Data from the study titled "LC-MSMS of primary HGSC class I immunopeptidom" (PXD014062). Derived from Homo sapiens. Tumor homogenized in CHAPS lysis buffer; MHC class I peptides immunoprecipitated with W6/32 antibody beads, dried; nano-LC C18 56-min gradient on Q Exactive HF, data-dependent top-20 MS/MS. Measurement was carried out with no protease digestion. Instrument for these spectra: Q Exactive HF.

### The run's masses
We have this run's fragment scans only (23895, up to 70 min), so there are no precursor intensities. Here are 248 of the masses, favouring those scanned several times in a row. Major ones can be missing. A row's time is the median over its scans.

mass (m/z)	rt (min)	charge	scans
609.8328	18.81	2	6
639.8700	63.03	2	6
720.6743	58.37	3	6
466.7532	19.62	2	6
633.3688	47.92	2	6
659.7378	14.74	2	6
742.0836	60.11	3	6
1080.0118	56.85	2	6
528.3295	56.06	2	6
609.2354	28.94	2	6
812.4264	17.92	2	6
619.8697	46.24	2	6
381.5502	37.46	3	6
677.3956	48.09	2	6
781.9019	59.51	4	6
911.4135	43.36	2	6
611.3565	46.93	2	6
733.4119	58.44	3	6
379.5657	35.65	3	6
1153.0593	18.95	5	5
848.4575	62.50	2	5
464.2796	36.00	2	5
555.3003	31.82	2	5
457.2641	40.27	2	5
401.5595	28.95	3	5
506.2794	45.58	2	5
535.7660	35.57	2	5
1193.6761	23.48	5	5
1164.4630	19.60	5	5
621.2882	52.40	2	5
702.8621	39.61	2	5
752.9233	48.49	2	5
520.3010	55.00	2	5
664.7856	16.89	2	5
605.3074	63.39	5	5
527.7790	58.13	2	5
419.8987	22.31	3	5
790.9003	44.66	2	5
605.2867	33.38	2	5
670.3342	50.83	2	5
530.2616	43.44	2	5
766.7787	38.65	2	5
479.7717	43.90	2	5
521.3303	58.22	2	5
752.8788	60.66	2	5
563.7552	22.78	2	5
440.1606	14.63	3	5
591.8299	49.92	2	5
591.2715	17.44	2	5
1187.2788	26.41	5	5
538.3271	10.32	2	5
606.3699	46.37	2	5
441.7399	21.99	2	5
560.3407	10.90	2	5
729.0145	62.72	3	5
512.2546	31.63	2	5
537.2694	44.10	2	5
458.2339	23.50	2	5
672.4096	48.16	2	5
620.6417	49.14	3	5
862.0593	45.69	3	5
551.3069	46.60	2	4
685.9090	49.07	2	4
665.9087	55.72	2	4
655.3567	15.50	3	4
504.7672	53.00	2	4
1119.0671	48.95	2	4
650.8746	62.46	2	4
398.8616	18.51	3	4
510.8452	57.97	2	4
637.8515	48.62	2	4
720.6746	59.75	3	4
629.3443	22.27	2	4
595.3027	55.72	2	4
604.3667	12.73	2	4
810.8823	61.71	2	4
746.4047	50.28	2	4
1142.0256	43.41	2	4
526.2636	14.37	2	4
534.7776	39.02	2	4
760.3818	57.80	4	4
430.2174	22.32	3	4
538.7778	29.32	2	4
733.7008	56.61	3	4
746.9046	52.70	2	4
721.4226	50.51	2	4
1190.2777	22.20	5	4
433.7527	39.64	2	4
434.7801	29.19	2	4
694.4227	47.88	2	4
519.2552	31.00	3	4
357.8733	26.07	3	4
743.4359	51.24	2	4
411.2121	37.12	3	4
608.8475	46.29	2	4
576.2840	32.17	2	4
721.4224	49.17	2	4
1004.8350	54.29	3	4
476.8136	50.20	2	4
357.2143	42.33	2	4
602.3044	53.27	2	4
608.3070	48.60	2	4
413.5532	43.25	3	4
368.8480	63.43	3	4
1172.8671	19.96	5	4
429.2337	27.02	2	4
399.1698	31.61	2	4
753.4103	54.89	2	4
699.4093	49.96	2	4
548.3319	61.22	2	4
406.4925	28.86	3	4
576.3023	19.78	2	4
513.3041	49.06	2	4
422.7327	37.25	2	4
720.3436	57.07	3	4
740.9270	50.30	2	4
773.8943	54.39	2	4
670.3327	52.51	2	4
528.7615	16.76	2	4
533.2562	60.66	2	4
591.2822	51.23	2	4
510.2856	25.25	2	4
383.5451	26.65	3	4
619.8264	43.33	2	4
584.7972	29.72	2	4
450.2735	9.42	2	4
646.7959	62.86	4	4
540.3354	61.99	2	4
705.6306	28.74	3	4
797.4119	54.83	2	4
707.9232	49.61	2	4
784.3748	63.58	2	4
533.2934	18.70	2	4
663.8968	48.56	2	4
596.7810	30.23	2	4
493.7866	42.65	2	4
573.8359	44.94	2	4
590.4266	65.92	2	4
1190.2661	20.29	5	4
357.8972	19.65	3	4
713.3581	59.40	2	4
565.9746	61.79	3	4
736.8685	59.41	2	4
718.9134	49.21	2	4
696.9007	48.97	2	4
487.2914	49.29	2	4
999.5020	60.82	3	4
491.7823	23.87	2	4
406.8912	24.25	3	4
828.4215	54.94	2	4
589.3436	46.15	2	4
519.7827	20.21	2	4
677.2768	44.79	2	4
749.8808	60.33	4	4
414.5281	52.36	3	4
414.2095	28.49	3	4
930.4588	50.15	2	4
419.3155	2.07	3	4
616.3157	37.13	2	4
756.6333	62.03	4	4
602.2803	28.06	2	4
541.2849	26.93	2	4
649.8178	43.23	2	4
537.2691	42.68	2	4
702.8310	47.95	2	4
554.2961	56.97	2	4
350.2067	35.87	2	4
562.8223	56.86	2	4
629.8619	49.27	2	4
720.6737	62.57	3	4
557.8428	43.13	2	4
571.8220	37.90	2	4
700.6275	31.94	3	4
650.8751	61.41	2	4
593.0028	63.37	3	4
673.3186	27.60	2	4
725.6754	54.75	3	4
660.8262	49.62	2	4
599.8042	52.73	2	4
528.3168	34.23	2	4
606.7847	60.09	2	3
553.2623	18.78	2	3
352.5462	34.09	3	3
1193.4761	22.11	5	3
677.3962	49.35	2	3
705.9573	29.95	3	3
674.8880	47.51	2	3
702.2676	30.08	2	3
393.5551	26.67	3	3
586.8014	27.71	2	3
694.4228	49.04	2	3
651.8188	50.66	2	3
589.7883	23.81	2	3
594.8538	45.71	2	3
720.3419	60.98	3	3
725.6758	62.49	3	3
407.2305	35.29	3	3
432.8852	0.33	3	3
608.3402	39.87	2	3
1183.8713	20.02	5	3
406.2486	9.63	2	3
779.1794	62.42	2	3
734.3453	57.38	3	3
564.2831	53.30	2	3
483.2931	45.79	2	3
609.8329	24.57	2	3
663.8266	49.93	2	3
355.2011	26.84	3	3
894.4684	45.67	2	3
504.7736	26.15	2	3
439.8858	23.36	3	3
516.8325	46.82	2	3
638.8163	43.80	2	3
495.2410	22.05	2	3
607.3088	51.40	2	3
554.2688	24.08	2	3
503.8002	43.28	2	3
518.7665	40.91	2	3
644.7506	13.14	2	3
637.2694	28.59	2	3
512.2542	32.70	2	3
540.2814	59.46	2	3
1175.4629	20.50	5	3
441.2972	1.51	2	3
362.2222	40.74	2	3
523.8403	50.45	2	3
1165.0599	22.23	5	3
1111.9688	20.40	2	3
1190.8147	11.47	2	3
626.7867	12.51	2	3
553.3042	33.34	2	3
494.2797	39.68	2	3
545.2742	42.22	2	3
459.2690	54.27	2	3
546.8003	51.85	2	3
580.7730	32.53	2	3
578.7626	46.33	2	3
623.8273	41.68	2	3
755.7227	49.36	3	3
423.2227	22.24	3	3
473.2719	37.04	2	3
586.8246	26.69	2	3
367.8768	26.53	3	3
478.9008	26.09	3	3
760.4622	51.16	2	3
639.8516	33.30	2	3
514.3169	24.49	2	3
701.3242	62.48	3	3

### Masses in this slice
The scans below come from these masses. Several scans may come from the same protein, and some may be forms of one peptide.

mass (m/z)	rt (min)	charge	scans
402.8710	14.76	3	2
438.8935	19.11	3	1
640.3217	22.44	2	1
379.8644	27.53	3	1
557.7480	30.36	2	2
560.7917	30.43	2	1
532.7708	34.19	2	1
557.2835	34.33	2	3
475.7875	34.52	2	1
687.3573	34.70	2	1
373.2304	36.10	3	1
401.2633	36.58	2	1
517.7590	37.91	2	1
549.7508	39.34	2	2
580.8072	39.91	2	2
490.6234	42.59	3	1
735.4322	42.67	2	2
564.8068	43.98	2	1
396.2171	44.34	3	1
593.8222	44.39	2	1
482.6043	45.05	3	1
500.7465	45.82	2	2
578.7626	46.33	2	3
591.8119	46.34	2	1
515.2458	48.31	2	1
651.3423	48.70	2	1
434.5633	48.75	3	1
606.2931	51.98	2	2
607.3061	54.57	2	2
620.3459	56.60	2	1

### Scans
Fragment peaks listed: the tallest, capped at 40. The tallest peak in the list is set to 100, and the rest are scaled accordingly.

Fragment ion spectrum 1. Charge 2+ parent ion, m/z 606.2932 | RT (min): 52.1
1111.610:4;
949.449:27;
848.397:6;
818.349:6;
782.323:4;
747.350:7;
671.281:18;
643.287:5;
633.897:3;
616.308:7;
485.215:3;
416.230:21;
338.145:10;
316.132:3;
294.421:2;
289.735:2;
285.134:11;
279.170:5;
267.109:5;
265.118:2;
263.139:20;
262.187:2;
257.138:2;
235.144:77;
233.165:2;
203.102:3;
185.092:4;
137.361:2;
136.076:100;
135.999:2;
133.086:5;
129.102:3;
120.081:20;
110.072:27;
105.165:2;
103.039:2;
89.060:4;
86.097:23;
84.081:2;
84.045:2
Call: VYTTMAEHFL
Assignment confidence: 99%
Assigned peaks:
ion	m/z
y2	279.170
y3	416.230
y5	616.308
y6	747.350
y7	848.397
y8	949.449
b2	263.139
a2	235.144
internal TT-H2O	185.092
internal TT	203.102
internal HF-CO	257.138
internal YT	265.118
internal EH	267.109
internal HF	285.134
internal AEH	338.145
internal AEHF	485.215
imm E-H2O	84.045
imm L/I	86.097
imm H	110.072
imm F	120.081
imm Y	136.076

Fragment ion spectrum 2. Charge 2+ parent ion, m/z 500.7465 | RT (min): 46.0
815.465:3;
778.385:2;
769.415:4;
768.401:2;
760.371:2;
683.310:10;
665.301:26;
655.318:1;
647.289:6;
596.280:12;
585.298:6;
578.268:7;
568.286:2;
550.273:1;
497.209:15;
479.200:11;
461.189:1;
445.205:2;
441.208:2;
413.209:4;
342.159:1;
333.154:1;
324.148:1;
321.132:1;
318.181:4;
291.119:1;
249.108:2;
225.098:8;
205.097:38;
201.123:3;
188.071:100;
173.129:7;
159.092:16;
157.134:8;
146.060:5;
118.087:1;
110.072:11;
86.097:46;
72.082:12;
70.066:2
Call: HSNGTVSLW
Assignment confidence: 99%
Assigned peaks:
ion	m/z
y1	205.097
y2	318.181
b2	225.098
b5	497.209
b5(2+)	249.108
b6	596.280
b7	683.310
b7(2+)	342.159
b3-H2O	321.132
b5-H2O	479.200
b6-H2O	578.268
b7-H2O	665.301
b7-H2O(2+)	333.154
b8-H2O	778.385
a6	568.286
a7	655.318
internal TV-CO	173.129
internal TV	201.123
imm V	72.082
imm L/I	86.097
imm H	110.072
imm W	159.092

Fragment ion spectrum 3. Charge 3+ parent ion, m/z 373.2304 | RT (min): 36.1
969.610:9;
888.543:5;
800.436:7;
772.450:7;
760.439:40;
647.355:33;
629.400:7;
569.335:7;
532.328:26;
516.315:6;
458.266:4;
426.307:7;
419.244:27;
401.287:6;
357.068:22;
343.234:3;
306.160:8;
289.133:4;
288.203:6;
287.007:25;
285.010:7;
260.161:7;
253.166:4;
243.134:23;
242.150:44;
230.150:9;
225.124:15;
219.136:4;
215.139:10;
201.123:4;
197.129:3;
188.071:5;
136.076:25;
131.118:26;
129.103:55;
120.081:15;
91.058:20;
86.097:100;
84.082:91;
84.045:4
Call: KTKIDIIRM
Assignment confidence: 98%
Assigned peaks:
ion	m/z
y2	306.160
y3	419.244
y4	532.328
y5	647.355
y6	760.439
b2	230.150
y2-NH3	289.133
b5-NH3	569.335
internal TKI	343.234
imm K-NH3	84.082
imm L/I	86.097

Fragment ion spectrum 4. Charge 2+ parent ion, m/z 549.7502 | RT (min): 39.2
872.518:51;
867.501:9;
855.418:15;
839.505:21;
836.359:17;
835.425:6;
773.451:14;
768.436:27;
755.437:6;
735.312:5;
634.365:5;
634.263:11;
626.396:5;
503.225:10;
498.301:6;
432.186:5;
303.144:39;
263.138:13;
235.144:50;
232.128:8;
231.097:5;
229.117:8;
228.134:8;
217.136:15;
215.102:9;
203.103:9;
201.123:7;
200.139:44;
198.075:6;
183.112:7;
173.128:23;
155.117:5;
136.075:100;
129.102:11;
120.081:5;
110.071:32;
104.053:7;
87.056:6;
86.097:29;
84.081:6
Relative to scan 1, the neutral mass is about 113.09 Da lighter. Shared peaks include that scan's b2. Shifted by that mass: scan 1's y3 to 303.144 (y2 here), y5 to 503.225 (y4 here), y6 to 634.263 (y5 here), y7 to 735.312 (y6 here), y8 to 836.359 (y7 here).
Call: VYTTMAEHF
Assignment confidence: 99%
Assigned peaks:
ion	m/z
y2	303.144
y3	432.186
y4	503.225
y5	634.263
y6	735.312
y7	836.359
b2	263.138
a2	235.144
internal TT	203.103
imm M	104.053
imm H	110.071
imm F	120.081
imm Y	136.075

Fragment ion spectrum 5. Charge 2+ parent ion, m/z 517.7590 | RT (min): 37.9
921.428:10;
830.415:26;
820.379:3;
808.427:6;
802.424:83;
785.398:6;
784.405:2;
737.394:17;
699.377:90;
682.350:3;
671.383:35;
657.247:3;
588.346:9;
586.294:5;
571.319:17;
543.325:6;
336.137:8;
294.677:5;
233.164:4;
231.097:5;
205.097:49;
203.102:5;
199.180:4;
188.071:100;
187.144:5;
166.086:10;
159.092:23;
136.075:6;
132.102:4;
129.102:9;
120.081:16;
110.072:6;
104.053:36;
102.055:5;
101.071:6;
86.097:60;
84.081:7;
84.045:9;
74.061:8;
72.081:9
Call: ITREAQMW
Assignment confidence: 99%
Assigned peaks:
ion	m/z
y1	205.097
y2	336.137
y6	820.379
y7	921.428
b5	571.319
b6	699.377
b7	830.415
b6-NH3	682.350
a2	187.144
a5	543.325
a6	671.383
a7	802.424
imm T	74.061
imm E-H2O	84.045
imm L/I	86.097
imm Q	101.071
imm E	102.055
imm M	104.053
imm W	159.092

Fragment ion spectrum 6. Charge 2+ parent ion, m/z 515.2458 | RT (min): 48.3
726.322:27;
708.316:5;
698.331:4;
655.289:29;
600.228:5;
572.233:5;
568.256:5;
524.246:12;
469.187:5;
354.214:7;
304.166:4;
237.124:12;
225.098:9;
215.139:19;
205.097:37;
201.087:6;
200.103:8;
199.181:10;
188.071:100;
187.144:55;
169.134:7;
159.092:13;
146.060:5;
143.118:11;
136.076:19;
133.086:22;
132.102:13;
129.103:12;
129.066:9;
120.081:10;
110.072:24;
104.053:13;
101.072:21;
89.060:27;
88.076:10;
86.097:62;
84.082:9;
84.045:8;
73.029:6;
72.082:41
Call: HSAVEMAVW
Assignment confidence: 99%
Assigned peaks:
ion	m/z
y1	205.097
y2	304.166
b2	225.098
b5	524.246
b6	655.289
b7	726.322
b7-H2O	708.316
a7	698.331
imm V	72.082
imm E-H2O	84.045
imm M	104.053
imm H	110.072
imm W	159.092

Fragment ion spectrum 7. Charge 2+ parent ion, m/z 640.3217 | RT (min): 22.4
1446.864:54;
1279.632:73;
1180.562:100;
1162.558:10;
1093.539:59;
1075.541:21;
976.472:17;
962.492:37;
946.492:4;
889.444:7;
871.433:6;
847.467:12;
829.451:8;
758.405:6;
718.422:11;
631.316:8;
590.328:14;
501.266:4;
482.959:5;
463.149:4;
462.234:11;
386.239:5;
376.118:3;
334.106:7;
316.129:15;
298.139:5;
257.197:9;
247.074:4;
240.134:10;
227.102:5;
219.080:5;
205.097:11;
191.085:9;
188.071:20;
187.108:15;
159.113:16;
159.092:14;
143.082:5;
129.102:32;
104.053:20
Call: VSMDEKKKEW
Assignment confidence: 99%
Assigned peaks:
ion	m/z
y1	205.097
y3	462.234
y4	590.328
y5	718.422
y6	847.467
y7	962.492
y8	1093.539
y9	1180.562
b2	187.108
b8	946.492
b9	1075.541
y2-H2O	316.129
y6-H2O	829.451
y9-H2O	1162.558
a2	159.113
parent-H2O(2+)	631.316
parent	1279.632
internal SM-CO	191.085
internal SM	219.080
internal MD	247.074
internal KK	257.197
internal SMD	334.106
internal MDE	376.118
internal EKK	386.239
internal SMDE	463.149
internal DEKK	501.266
imm M	104.053
imm W	159.092

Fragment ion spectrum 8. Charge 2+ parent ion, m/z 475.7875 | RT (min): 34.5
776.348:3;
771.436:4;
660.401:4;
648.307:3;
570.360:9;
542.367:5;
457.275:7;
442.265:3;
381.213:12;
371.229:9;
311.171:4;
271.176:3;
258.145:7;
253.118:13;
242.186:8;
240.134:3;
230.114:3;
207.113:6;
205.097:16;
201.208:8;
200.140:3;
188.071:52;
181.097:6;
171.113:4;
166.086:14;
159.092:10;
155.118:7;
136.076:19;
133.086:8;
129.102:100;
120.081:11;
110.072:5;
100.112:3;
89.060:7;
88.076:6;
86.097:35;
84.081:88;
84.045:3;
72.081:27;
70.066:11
Call: KAASVLKSF
Assignment confidence: 95%
Alternatives: EKAKLKSF [5%]
Assigned peaks for the first candidate:
ion	m/z
y1	166.086
y2	253.118
y3	381.213
b2	200.140
b3	271.176
b5	457.275
b6	570.360
a6	542.367
internal AAS	230.114
internal ASV-H2O	240.134
internal ASV	258.145
internal ASVL	371.229
imm V	72.081
imm K-NH3	84.081
imm L/I	86.097
imm F	120.081

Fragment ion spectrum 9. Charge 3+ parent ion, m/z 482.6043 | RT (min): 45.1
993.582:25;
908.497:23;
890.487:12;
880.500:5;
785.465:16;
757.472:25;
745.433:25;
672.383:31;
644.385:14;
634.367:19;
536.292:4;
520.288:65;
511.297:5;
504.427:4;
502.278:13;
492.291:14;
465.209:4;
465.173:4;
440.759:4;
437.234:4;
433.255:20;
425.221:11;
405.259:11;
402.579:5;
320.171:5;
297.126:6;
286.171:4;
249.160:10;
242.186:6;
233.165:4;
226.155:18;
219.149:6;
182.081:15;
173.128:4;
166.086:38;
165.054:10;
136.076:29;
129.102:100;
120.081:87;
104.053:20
Call: RYLSPKYIKMF
Assignment confidence: 99%
Assigned peaks:
ion	m/z
y1	166.086
y2	297.126
y3	425.221
b2	320.171
b3	433.255
b4	520.288
b6	745.433
b7	908.497
b8(2+)	511.297
b4-H2O	502.278
b7-H2O	890.487
a3	405.259
a4	492.291
a7	880.500
internal PK	226.155
internal IK	242.186
internal YIKM	536.292
imm M	104.053
imm F	120.081
imm Y	136.076

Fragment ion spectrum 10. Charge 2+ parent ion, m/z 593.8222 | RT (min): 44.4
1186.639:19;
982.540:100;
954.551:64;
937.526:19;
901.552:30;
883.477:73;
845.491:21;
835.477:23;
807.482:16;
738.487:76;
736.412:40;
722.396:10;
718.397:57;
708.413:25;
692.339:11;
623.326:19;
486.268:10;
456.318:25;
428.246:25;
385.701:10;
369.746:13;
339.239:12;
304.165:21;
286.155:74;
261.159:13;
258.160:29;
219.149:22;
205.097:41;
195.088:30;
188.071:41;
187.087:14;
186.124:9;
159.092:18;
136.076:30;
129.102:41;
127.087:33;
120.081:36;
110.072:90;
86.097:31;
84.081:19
Call: HGKDGKIFVW
Assignment confidence: 99%
Assigned peaks:
ion	m/z
y1	205.097
y2	304.165
b2	195.088
b6	623.326
b7	736.412
b8	883.477
b9	982.540
y1-H2O	187.087
y2-H2O	286.155
b7-H2O	718.397
a7	708.413
a9	954.551
parent	1186.639
internal GK	186.124
internal IF	261.159
imm K-NH3	84.081
imm L/I	86.097
imm H	110.072
imm F	120.081
imm W	159.092

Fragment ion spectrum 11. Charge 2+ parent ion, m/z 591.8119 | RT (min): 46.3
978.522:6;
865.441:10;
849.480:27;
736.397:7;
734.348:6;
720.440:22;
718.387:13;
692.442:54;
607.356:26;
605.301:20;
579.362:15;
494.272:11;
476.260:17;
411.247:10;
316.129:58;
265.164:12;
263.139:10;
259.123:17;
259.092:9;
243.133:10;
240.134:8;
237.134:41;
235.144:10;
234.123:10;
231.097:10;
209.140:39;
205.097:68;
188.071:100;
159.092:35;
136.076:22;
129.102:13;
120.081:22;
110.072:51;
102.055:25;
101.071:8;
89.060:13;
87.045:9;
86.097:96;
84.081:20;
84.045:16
Call: HVKELIEEW
Assignment confidence: 99%
Assigned peaks:
ion	m/z
y1	205.097
b2	237.134
b4	494.272
b5	607.356
b6	720.440
b7	849.480
b8	978.522
y2-H2O	316.129
b4-H2O	476.260
a2	209.140
a5	579.362
a6	692.442
internal EE-CO	231.097
internal EL	243.133
internal EE	259.092
imm E-H2O	84.045
imm K-NH3	84.081
imm L/I	86.097
imm E	102.055
imm H	110.072
imm W	159.092

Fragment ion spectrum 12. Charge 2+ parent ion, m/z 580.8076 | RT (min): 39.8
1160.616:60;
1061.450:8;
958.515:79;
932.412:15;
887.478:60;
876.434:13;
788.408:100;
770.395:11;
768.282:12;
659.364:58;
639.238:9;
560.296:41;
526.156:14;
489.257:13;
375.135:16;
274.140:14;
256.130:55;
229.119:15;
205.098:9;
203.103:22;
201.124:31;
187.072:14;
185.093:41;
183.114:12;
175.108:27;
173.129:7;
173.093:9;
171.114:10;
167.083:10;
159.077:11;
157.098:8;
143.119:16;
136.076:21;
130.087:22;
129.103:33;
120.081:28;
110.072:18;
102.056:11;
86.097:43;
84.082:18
Call: TTAVEVAQRW
Assignment confidence: 99%
Assigned peaks:
ion	m/z
y1	205.098
y3	489.257
y4	560.296
y5	659.364
y6	788.408
y7	887.478
y8	958.515
b2	203.103
b3	274.140
y6-H2O	770.395
b2-H2O	185.093
b3-H2O	256.130
a2	175.108
parent	1160.616
internal AV-CO	143.119
internal AV	171.114
internal TA	173.093
internal VE-CO	201.124
internal VE	229.119
imm E	102.056

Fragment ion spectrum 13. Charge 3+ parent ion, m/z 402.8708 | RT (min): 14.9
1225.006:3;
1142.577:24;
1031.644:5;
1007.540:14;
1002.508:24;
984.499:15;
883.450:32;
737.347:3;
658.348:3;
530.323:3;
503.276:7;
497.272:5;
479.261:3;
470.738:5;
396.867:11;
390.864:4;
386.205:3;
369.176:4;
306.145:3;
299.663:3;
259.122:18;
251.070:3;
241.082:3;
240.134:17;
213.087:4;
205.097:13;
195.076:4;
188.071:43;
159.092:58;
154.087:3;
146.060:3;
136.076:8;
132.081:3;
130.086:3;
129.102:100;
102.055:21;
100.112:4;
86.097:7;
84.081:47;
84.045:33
Call: EEKKEEKTW
Assignment confidence: 90%
Assigned peaks:
ion	m/z
y1	205.097
y2	306.145
b8	1002.508
b2-H2O	241.082
b3-H2O	369.176
b4-H2O	497.272
b7-H2O	883.450
b8-H2O	984.499
a1	102.055
parent-H2O(3+)	396.867
imm E-H2O	84.045
imm K-NH3	84.081
imm W	159.092

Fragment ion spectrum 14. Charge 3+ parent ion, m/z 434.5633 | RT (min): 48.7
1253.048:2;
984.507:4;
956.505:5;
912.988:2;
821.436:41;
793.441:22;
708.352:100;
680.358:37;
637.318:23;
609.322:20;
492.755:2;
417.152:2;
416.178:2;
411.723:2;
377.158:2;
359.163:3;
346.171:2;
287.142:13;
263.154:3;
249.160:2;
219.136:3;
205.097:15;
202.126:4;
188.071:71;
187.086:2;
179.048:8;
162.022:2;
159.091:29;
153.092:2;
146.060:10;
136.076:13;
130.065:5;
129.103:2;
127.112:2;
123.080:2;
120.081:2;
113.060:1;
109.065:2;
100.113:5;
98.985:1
Call: GSARQHALYIW
Assignment confidence: 99%
Assigned peaks:
ion	m/z
y1	205.097
b6	637.318
b7	708.352
b8	821.436
b9	984.507
b9(2+)	492.755
y1-H2O	187.086
b7-NH3(2+)	346.171
a6	609.322
a7	680.358
a8	793.441
a9	956.505
imm Y	136.076
imm W	159.091

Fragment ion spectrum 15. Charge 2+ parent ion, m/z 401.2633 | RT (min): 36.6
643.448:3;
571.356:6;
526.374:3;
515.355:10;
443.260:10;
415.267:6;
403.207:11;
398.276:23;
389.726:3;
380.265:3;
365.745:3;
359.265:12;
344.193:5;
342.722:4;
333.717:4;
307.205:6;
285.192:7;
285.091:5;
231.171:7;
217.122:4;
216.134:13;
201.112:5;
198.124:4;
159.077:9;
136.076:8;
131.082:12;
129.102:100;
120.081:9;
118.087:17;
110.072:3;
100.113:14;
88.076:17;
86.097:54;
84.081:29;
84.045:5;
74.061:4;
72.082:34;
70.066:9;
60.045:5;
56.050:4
Call: ASKGVKLV
Assignment confidence: 99%
Assigned peaks:
ion	m/z
y1	118.087
y2	231.171
y3	359.265
y5	515.355
y6	643.448
y7(2+)	365.745
b2	159.077
b4	344.193
b5	443.260
b6	571.356
b7(2+)	342.722
b7-H2O(2+)	333.717
a2	131.082
a5	415.267
internal KGV	285.192
internal GVKL	398.276
imm S	60.045
imm V	72.082
imm K-NH3	84.081
imm L/I	86.097

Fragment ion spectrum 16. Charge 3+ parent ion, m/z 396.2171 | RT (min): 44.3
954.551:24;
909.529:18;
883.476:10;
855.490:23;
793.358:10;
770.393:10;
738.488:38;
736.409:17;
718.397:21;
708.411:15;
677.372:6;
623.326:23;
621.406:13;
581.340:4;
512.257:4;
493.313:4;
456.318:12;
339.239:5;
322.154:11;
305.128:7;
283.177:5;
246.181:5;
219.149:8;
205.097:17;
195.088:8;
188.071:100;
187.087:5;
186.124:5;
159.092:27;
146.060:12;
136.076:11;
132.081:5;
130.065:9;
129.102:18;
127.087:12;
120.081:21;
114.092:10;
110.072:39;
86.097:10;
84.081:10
The same neutral mass as scan 10, at another charge and at about the same time. Shared peaks include that scan's b2, b6, b7, b8 and y1.
Call: HGKDGKIFVW
Assignment confidence: 99%
Assigned peaks:
ion	m/z
y1	205.097
b2	195.088
b6	623.326
b7	736.409
b8	883.476
y1-H2O	187.087
b7-H2O	718.397
a7	708.411
imm K-NH3	84.081
imm L/I	86.097
imm H	110.072
imm F	120.081
imm W	159.092

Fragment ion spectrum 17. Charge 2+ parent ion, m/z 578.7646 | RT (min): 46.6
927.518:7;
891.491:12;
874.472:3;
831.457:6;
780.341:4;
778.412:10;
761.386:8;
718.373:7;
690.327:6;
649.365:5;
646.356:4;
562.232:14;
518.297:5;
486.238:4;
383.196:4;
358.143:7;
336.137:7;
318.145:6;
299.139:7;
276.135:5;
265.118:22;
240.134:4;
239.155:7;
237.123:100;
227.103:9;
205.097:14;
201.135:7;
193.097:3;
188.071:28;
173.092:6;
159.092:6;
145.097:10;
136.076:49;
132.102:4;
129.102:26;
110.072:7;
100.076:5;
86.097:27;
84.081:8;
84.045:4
Call: ATYMKPEMW
Assignment confidence: 99%
Assigned peaks:
ion	m/z
y1	205.097
y2	336.137
y4	562.232
y5	690.327
b2	173.092
b3-H2O	318.145
a2	145.097
internal PEM	358.143
internal MKPE	486.238
imm E-H2O	84.045
imm K-NH3	84.081
imm Y	136.076
imm W	159.092

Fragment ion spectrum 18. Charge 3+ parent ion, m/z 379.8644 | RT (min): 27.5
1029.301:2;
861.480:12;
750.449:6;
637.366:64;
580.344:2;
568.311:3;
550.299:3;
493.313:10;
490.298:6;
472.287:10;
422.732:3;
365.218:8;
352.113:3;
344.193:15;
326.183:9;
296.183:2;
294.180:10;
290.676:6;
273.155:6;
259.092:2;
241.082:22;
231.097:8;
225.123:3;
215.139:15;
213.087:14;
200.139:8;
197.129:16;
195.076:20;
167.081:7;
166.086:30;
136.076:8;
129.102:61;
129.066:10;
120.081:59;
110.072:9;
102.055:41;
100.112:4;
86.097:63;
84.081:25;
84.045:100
Call: EEELGSKAKF
Assignment confidence: 99%
Assigned peaks:
ion	m/z
y1	166.086
y2	294.180
y3	365.218
y4	493.313
y5	580.344
y5(2+)	290.676
y6	637.366
y7	750.449
b2	259.092
y8-H2O	861.480
b2-H2O	241.082
a1	102.055
a2	231.097
internal KA	200.139
internal GSK	273.155
internal GSKA	344.193
imm E-H2O	84.045
imm K-NH3	84.081
imm L/I	86.097
imm F	120.081

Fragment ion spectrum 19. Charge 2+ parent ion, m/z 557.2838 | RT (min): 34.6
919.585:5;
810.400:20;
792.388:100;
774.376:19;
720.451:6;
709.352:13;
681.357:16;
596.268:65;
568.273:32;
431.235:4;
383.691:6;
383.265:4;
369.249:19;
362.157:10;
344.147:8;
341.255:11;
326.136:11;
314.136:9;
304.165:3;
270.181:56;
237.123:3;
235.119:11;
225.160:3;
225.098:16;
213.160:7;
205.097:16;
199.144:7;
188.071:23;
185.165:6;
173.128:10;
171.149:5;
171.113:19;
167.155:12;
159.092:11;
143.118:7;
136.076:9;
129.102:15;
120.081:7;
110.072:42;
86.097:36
Call: HSHPHITVW
Assignment confidence: 99%
Assigned peaks:
ion	m/z
y1	205.097
y2	304.165
b2	225.098
b3	362.157
b5	596.268
b6	709.352
b7	810.400
b3-H2O	344.147
b7-H2O	792.388
a5	568.273
a6	681.357
internal HP	235.119
imm L/I	86.097
imm H	110.072
imm W	159.092

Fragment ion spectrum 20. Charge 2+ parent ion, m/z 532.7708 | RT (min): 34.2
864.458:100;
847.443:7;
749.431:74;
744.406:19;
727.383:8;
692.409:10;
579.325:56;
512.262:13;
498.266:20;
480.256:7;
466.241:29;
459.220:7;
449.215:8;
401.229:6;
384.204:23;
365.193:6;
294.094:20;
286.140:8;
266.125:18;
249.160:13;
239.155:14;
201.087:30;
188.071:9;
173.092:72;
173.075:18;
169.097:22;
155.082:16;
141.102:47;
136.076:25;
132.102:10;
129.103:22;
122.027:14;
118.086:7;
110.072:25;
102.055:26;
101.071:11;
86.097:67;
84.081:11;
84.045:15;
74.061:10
Call: AEDGLIRQY
Assignment confidence: 99%
Assigned peaks:
ion	m/z
y3	466.241
y4	579.325
y5	692.409
y6	749.431
y7	864.458
b2	201.087
y3-NH3	449.215
a2	173.092
internal DGL	286.140
imm E-H2O	84.045
imm L/I	86.097
imm Q	101.071
imm E	102.055
imm Y	136.076

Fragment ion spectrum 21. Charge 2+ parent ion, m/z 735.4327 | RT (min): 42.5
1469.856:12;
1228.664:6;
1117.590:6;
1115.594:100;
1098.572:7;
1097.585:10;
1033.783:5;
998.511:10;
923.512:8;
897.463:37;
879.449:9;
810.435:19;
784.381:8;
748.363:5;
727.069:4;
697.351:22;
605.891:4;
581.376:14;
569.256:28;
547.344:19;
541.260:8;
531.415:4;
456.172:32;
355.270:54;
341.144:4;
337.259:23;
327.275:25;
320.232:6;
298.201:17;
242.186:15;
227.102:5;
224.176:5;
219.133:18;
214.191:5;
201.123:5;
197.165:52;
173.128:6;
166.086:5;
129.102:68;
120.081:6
Call: KIIPENDIKSLTV
Assignment confidence: 99%
Assigned peaks:
ion	m/z
y2	219.133
y5	547.344
y10	1115.594
b2	242.186
b3	355.270
b7	810.435
b8	923.512
y2-H2O	201.123
y10-H2O	1097.585
y10-NH3	1098.572
b2-H2O	224.176
b3-H2O	337.259
a2	214.191
a3	327.275
parent	1469.856
internal PE	227.102
internal PEN	341.144
internal PEND	456.172
internal PENDI	569.256
internal PENDIK	697.351

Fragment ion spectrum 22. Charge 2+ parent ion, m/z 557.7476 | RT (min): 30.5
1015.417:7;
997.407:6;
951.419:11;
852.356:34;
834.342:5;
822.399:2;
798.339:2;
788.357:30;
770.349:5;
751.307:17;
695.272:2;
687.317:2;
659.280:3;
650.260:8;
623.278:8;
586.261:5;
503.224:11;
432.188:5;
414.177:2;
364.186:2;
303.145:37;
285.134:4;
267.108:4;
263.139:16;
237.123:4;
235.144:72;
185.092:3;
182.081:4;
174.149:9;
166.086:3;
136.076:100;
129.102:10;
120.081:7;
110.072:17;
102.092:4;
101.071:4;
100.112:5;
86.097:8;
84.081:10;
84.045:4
Relative to scan 4, this peptide measures about 15.99 Da heavier. Recurring here: that scan's b2, y2, y3 and y4. Moved by the same mass: scan 4's y5 to 650.260, y6 to 751.307, y7 to 852.356.
Call: VYTTM[+15.9949]AEHF
Assignment confidence: 99%
Assigned peaks:
ion	m/z
y1	166.086
y2	303.145
y3	432.188
y4	503.224
y5	650.260
y6	751.307
y7	852.356
y8	1015.417
b2	263.139
b3	364.186
y2-H2O	285.134
y3-H2O	414.177
y5-CH4SO	586.261
y7-CH4SO	788.357
y7-H2O	834.342
y8-CH4SO	951.419
y8-H2O	997.407
a2	235.144
internal EH	267.108
imm E-H2O	84.045
imm H	110.072
imm F	120.081
imm Y	136.076

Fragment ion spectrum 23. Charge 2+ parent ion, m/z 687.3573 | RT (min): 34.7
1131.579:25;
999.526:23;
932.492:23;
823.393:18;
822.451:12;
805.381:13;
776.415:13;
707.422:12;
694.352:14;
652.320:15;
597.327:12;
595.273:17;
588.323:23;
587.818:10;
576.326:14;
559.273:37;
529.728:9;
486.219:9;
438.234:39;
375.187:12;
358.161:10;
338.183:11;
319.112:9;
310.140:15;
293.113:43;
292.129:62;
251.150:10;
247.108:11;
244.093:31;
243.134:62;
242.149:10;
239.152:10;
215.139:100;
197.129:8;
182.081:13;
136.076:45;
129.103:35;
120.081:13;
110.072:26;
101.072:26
Call: LEDQLSHLKQY
Assignment confidence: 99%
Assigned peaks:
ion	m/z
y1	182.081
y2	310.140
y3	438.234
y9	1131.579
b2	243.134
b3	358.161
b4	486.219
b7	823.393
y2-H2O	292.129
y2-NH3	293.113
y8-NH3	999.526
b7-H2O	805.381
b10-H2O(2+)	587.818
a2	215.139
internal QL	242.149
internal DQ	244.093
internal HL	251.150
internal LSH	338.183
imm Q	101.072
imm H	110.072
imm Y	136.076

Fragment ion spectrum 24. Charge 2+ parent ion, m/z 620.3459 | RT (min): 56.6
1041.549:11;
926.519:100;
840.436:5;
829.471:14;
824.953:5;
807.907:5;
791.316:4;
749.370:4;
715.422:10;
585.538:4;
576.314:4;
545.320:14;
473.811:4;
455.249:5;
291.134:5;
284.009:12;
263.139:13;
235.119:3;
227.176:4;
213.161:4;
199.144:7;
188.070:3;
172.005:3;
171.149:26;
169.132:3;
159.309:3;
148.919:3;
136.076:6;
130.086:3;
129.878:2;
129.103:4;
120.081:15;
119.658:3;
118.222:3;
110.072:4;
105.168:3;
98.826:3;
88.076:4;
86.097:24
Call: VVDPNGLARLW
Assignment confidence: 99%
Assigned peaks:
ion	m/z
y4	545.320
y6	715.422
y7	829.471
y8	926.519
y9	1041.549
b2	199.144
y8-NH3(2+)	455.249
a2	171.149
imm L/I	86.097

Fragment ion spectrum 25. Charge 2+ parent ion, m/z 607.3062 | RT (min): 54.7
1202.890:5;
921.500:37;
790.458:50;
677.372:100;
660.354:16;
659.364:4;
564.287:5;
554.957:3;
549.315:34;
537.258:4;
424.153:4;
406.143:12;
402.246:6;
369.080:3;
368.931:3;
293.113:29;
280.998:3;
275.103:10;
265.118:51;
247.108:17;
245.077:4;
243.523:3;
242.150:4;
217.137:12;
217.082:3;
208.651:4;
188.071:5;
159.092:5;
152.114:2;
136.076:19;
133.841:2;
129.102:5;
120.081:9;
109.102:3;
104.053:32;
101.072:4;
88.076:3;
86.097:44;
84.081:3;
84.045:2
Call: EYMIQFNRL
Assignment confidence: 99%
Assigned peaks:
ion	m/z
y3	402.246
y4	549.315
y5	677.372
y6	790.458
y7	921.500
b2	293.113
b3	424.153
y5-NH3	660.354
b2-H2O	275.103
b3-H2O	406.143
a2	265.118
internal IQ	242.150
imm E-H2O	84.045
imm L/I	86.097
imm Q	101.072
imm M	104.053
imm F	120.081
imm Y	136.076

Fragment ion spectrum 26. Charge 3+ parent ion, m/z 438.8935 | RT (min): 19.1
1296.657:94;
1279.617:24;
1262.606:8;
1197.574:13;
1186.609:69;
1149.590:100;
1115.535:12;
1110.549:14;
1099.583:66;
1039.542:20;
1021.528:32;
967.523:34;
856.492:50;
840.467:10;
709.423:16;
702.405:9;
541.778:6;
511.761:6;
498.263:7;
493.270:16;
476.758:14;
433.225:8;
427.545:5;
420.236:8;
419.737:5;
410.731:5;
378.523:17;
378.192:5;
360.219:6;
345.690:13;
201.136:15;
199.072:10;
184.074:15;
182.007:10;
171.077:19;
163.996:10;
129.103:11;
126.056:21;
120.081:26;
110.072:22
Call: QSNEHLRRQF
Assignment confidence: 99%
Assigned peaks:
ion	m/z
y5(2+)	360.219
y6	856.492
y7(2+)	493.270
y8	1099.583
y9	1186.609
b8	1021.528
b9	1149.590
y5-NH3	702.405
y6-NH3(2+)	420.236
y7-H2O	967.523
y8-NH3(2+)	541.778
b2-NH3	199.072
imm H	110.072
imm F	120.081

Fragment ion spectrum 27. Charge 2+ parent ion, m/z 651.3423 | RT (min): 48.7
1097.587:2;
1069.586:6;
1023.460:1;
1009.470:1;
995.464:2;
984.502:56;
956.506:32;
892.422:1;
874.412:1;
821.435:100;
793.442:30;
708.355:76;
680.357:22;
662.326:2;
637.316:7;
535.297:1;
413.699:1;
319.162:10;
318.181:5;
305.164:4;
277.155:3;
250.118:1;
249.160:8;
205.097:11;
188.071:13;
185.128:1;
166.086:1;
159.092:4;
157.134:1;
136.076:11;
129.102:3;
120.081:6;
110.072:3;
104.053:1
Same neutral mass as scan 14, at another charge and at about the same time. The peaks in common include that scan's b6, b7, b8, b9 and y1.
Call: GSARQHALYIW
Assignment confidence: 99%
Assigned peaks:
ion	m/z
y1	205.097
y2	318.181
b6	637.316
b6(2+)	319.162
b7	708.355
b8	821.435
b9	984.502
b10	1097.587
a7	680.357
a8	793.442
a9	956.506
a10	1069.586
internal AL-CO	157.134
internal AL	185.128
internal LY-CO	249.160
internal LY	277.155
imm H	110.072
imm Y	136.076
imm W	159.092

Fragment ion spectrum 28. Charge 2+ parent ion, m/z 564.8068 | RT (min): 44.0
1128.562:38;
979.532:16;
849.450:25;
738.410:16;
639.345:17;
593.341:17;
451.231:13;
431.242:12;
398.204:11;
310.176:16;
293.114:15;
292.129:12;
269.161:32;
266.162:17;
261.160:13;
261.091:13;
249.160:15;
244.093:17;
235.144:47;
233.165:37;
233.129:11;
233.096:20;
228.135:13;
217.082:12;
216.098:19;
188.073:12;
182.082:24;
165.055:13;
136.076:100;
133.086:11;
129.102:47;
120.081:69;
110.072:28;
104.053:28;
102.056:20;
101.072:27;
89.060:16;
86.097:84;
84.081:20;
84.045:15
Call: VYQVLQEHL
Assignment confidence: 99%
Assigned peaks:
ion	m/z
y2	269.161
y3	398.204
y5	639.345
y6	738.410
y7-NH3	849.450
a2	235.144
imm E-H2O	84.045
imm L/I	86.097
imm Q	101.072
imm E	102.056
imm H	110.072
imm Y	136.076

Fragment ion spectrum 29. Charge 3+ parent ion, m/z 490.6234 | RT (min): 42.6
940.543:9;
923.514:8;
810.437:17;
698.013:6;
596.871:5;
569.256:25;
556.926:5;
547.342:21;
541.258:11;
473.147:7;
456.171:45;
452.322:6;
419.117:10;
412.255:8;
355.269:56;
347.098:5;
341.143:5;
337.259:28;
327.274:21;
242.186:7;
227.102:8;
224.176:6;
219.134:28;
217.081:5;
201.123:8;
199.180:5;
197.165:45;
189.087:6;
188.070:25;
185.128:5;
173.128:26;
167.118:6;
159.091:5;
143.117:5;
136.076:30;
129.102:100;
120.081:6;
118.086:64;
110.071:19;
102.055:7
The same neutral mass as scan 21, in a different charge state and at about the same time. Shared peaks include that scan's b2, b3, b7, b8, y2 and y5.
Call: KIIPENDIKSLTV
Assignment confidence: 99%
Assigned peaks:
ion	m/z
y1	118.086
y2	219.134
y5	547.342
b2	242.186
b3	355.269
b4	452.322
b7	810.437
b8	923.514
y2-H2O	201.123
b2-H2O	224.176
b3-H2O	337.259
a3	327.274
internal PEN	341.143
internal PEND	456.171
internal PENDI	569.256
imm E	102.055

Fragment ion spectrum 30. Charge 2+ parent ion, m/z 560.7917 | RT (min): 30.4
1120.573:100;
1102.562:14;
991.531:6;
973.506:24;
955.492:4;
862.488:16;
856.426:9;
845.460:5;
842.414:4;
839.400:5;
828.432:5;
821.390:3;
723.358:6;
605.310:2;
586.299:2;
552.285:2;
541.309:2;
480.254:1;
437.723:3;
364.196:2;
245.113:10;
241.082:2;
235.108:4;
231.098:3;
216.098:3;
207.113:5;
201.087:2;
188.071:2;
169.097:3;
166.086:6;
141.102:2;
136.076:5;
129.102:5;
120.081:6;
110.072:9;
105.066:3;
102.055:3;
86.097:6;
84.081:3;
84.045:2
Call: EEGRVREVF
Assignment confidence: 99%
Assigned peaks:
ion	m/z
y1	166.086
y7	862.488
y8	991.531
b6(2+)	364.196
b7	856.426
b8	955.492
y7-NH3	845.460
b2-H2O	241.082
b7-NH3	839.400
a1	102.055
a2	231.098
a7	828.432
parent	1120.573
imm E-H2O	84.045
imm F	120.081

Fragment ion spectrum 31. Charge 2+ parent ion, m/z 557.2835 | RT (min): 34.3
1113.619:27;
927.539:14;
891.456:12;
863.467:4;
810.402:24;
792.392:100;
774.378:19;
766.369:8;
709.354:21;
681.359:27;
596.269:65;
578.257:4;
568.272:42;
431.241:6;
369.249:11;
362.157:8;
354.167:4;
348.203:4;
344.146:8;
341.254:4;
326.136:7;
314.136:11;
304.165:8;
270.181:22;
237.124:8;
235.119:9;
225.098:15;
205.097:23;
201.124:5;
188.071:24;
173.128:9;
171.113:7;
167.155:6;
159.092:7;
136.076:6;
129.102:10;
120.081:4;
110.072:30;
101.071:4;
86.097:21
The same precursor as scan 19 and at about the same time. Recurring here: scan 19's b2, b3, b5, b6, b7, y1 and y2.
Call: HSHPHITVW
Assignment confidence: 99%
Assigned peaks:
ion	m/z
y1	205.097
y2	304.165
b2	225.098
b3	362.157
b5	596.269
b6	709.354
b7	810.402
b3-H2O	344.146
b5-H2O	578.257
b7-H2O	792.392
b8-H2O	891.456
a5	568.272
a6	681.359
internal TV-CO	173.128
internal TV	201.124
internal HP	235.119
internal PHI	348.203
imm L/I	86.097
imm H	110.072
imm W	159.092

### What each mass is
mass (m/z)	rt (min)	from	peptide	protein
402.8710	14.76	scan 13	EEKKEEKTW	AMOTL1
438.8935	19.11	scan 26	QSNEHLRRQF	ACTN4
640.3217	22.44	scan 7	VSMDEKKKEW	SURF4
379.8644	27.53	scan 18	EEELGSKAKF	ENO1
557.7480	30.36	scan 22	VYTTM[+15.9949]AEHF	TSPAN1
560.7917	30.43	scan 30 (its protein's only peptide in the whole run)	EEGRVREVF	BCAT2 (rests on one peptide)
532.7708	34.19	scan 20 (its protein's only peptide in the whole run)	AEDGLIRQY	WDTC1 (rests on one peptide)
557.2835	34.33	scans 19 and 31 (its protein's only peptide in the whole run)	HSHPHITVW	BRCC3 (rests on one peptide)
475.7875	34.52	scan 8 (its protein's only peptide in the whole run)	KAASVLKSF	PRKCI (rests on one peptide)
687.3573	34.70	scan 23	LEDQLSHLKQY	ACTN4
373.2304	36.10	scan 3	KTKIDIIRM	PKN1
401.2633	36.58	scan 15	ASKGVKLV	ACTN4 (or a close relative)
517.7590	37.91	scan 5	ITREAQMW	CCNI
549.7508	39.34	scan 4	VYTTMAEHF	TSPAN1
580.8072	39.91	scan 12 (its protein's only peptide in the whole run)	TTAVEVAQRW	SH3BP4 (rests on one peptide)
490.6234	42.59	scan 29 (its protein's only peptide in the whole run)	KIIPENDIKSLTV	BPTF (rests on one peptide)
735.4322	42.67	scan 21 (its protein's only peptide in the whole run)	KIIPENDIKSLTV	BPTF (rests on one peptide)
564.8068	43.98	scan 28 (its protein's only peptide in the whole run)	VYQVLQEHL	BMP7 (rests on one peptide)
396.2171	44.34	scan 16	HGKDGKIFVW	GSN
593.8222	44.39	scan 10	HGKDGKIFVW	GSN
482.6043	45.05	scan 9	RYLSPKYIKMF	EIF4A1
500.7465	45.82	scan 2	HSNGTVSLW	WDR46
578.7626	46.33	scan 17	ATYMKPEMW	EIF3CL (or a close relative)
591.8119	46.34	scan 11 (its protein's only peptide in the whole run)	HVKELIEEW	RBM43 (rests on one peptide)
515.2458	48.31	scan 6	HSAVEMAVW	HELZ2
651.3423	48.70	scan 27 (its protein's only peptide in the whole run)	GSARQHALYIW	RBBP5 (rests on one peptide)
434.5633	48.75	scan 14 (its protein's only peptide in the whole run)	GSARQHALYIW	RBBP5 (rests on one peptide)
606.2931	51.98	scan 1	VYTTMAEHFL	TSPAN1
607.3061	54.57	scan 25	EYMIQFNRL	HELZ2
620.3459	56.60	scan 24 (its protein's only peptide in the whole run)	VVDPNGLARLW	ETV7 (rests on one peptide)

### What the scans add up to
- Scans 1, 4 and 22: 2 peptides of Tetraspanin-1 (TSPAN1, O60635). These scans cover residues 109-118 of its 241 residues.
- Scans 6 and 25: 2 peptides of 3'-5' exoribonuclease HELZ2 (HELZ2, Q9BYK8). These scans cover residues 243-251 and 1774-1782 of its 2896 residues.
- Scans 15, 23 and 26: 3 peptides of Alpha-actinin-4 (ACTN4, O43707). These scans cover residues 120-127, 645-654 and 683-693 of its 911 residues. 1 of the peptides could also come from a close relative.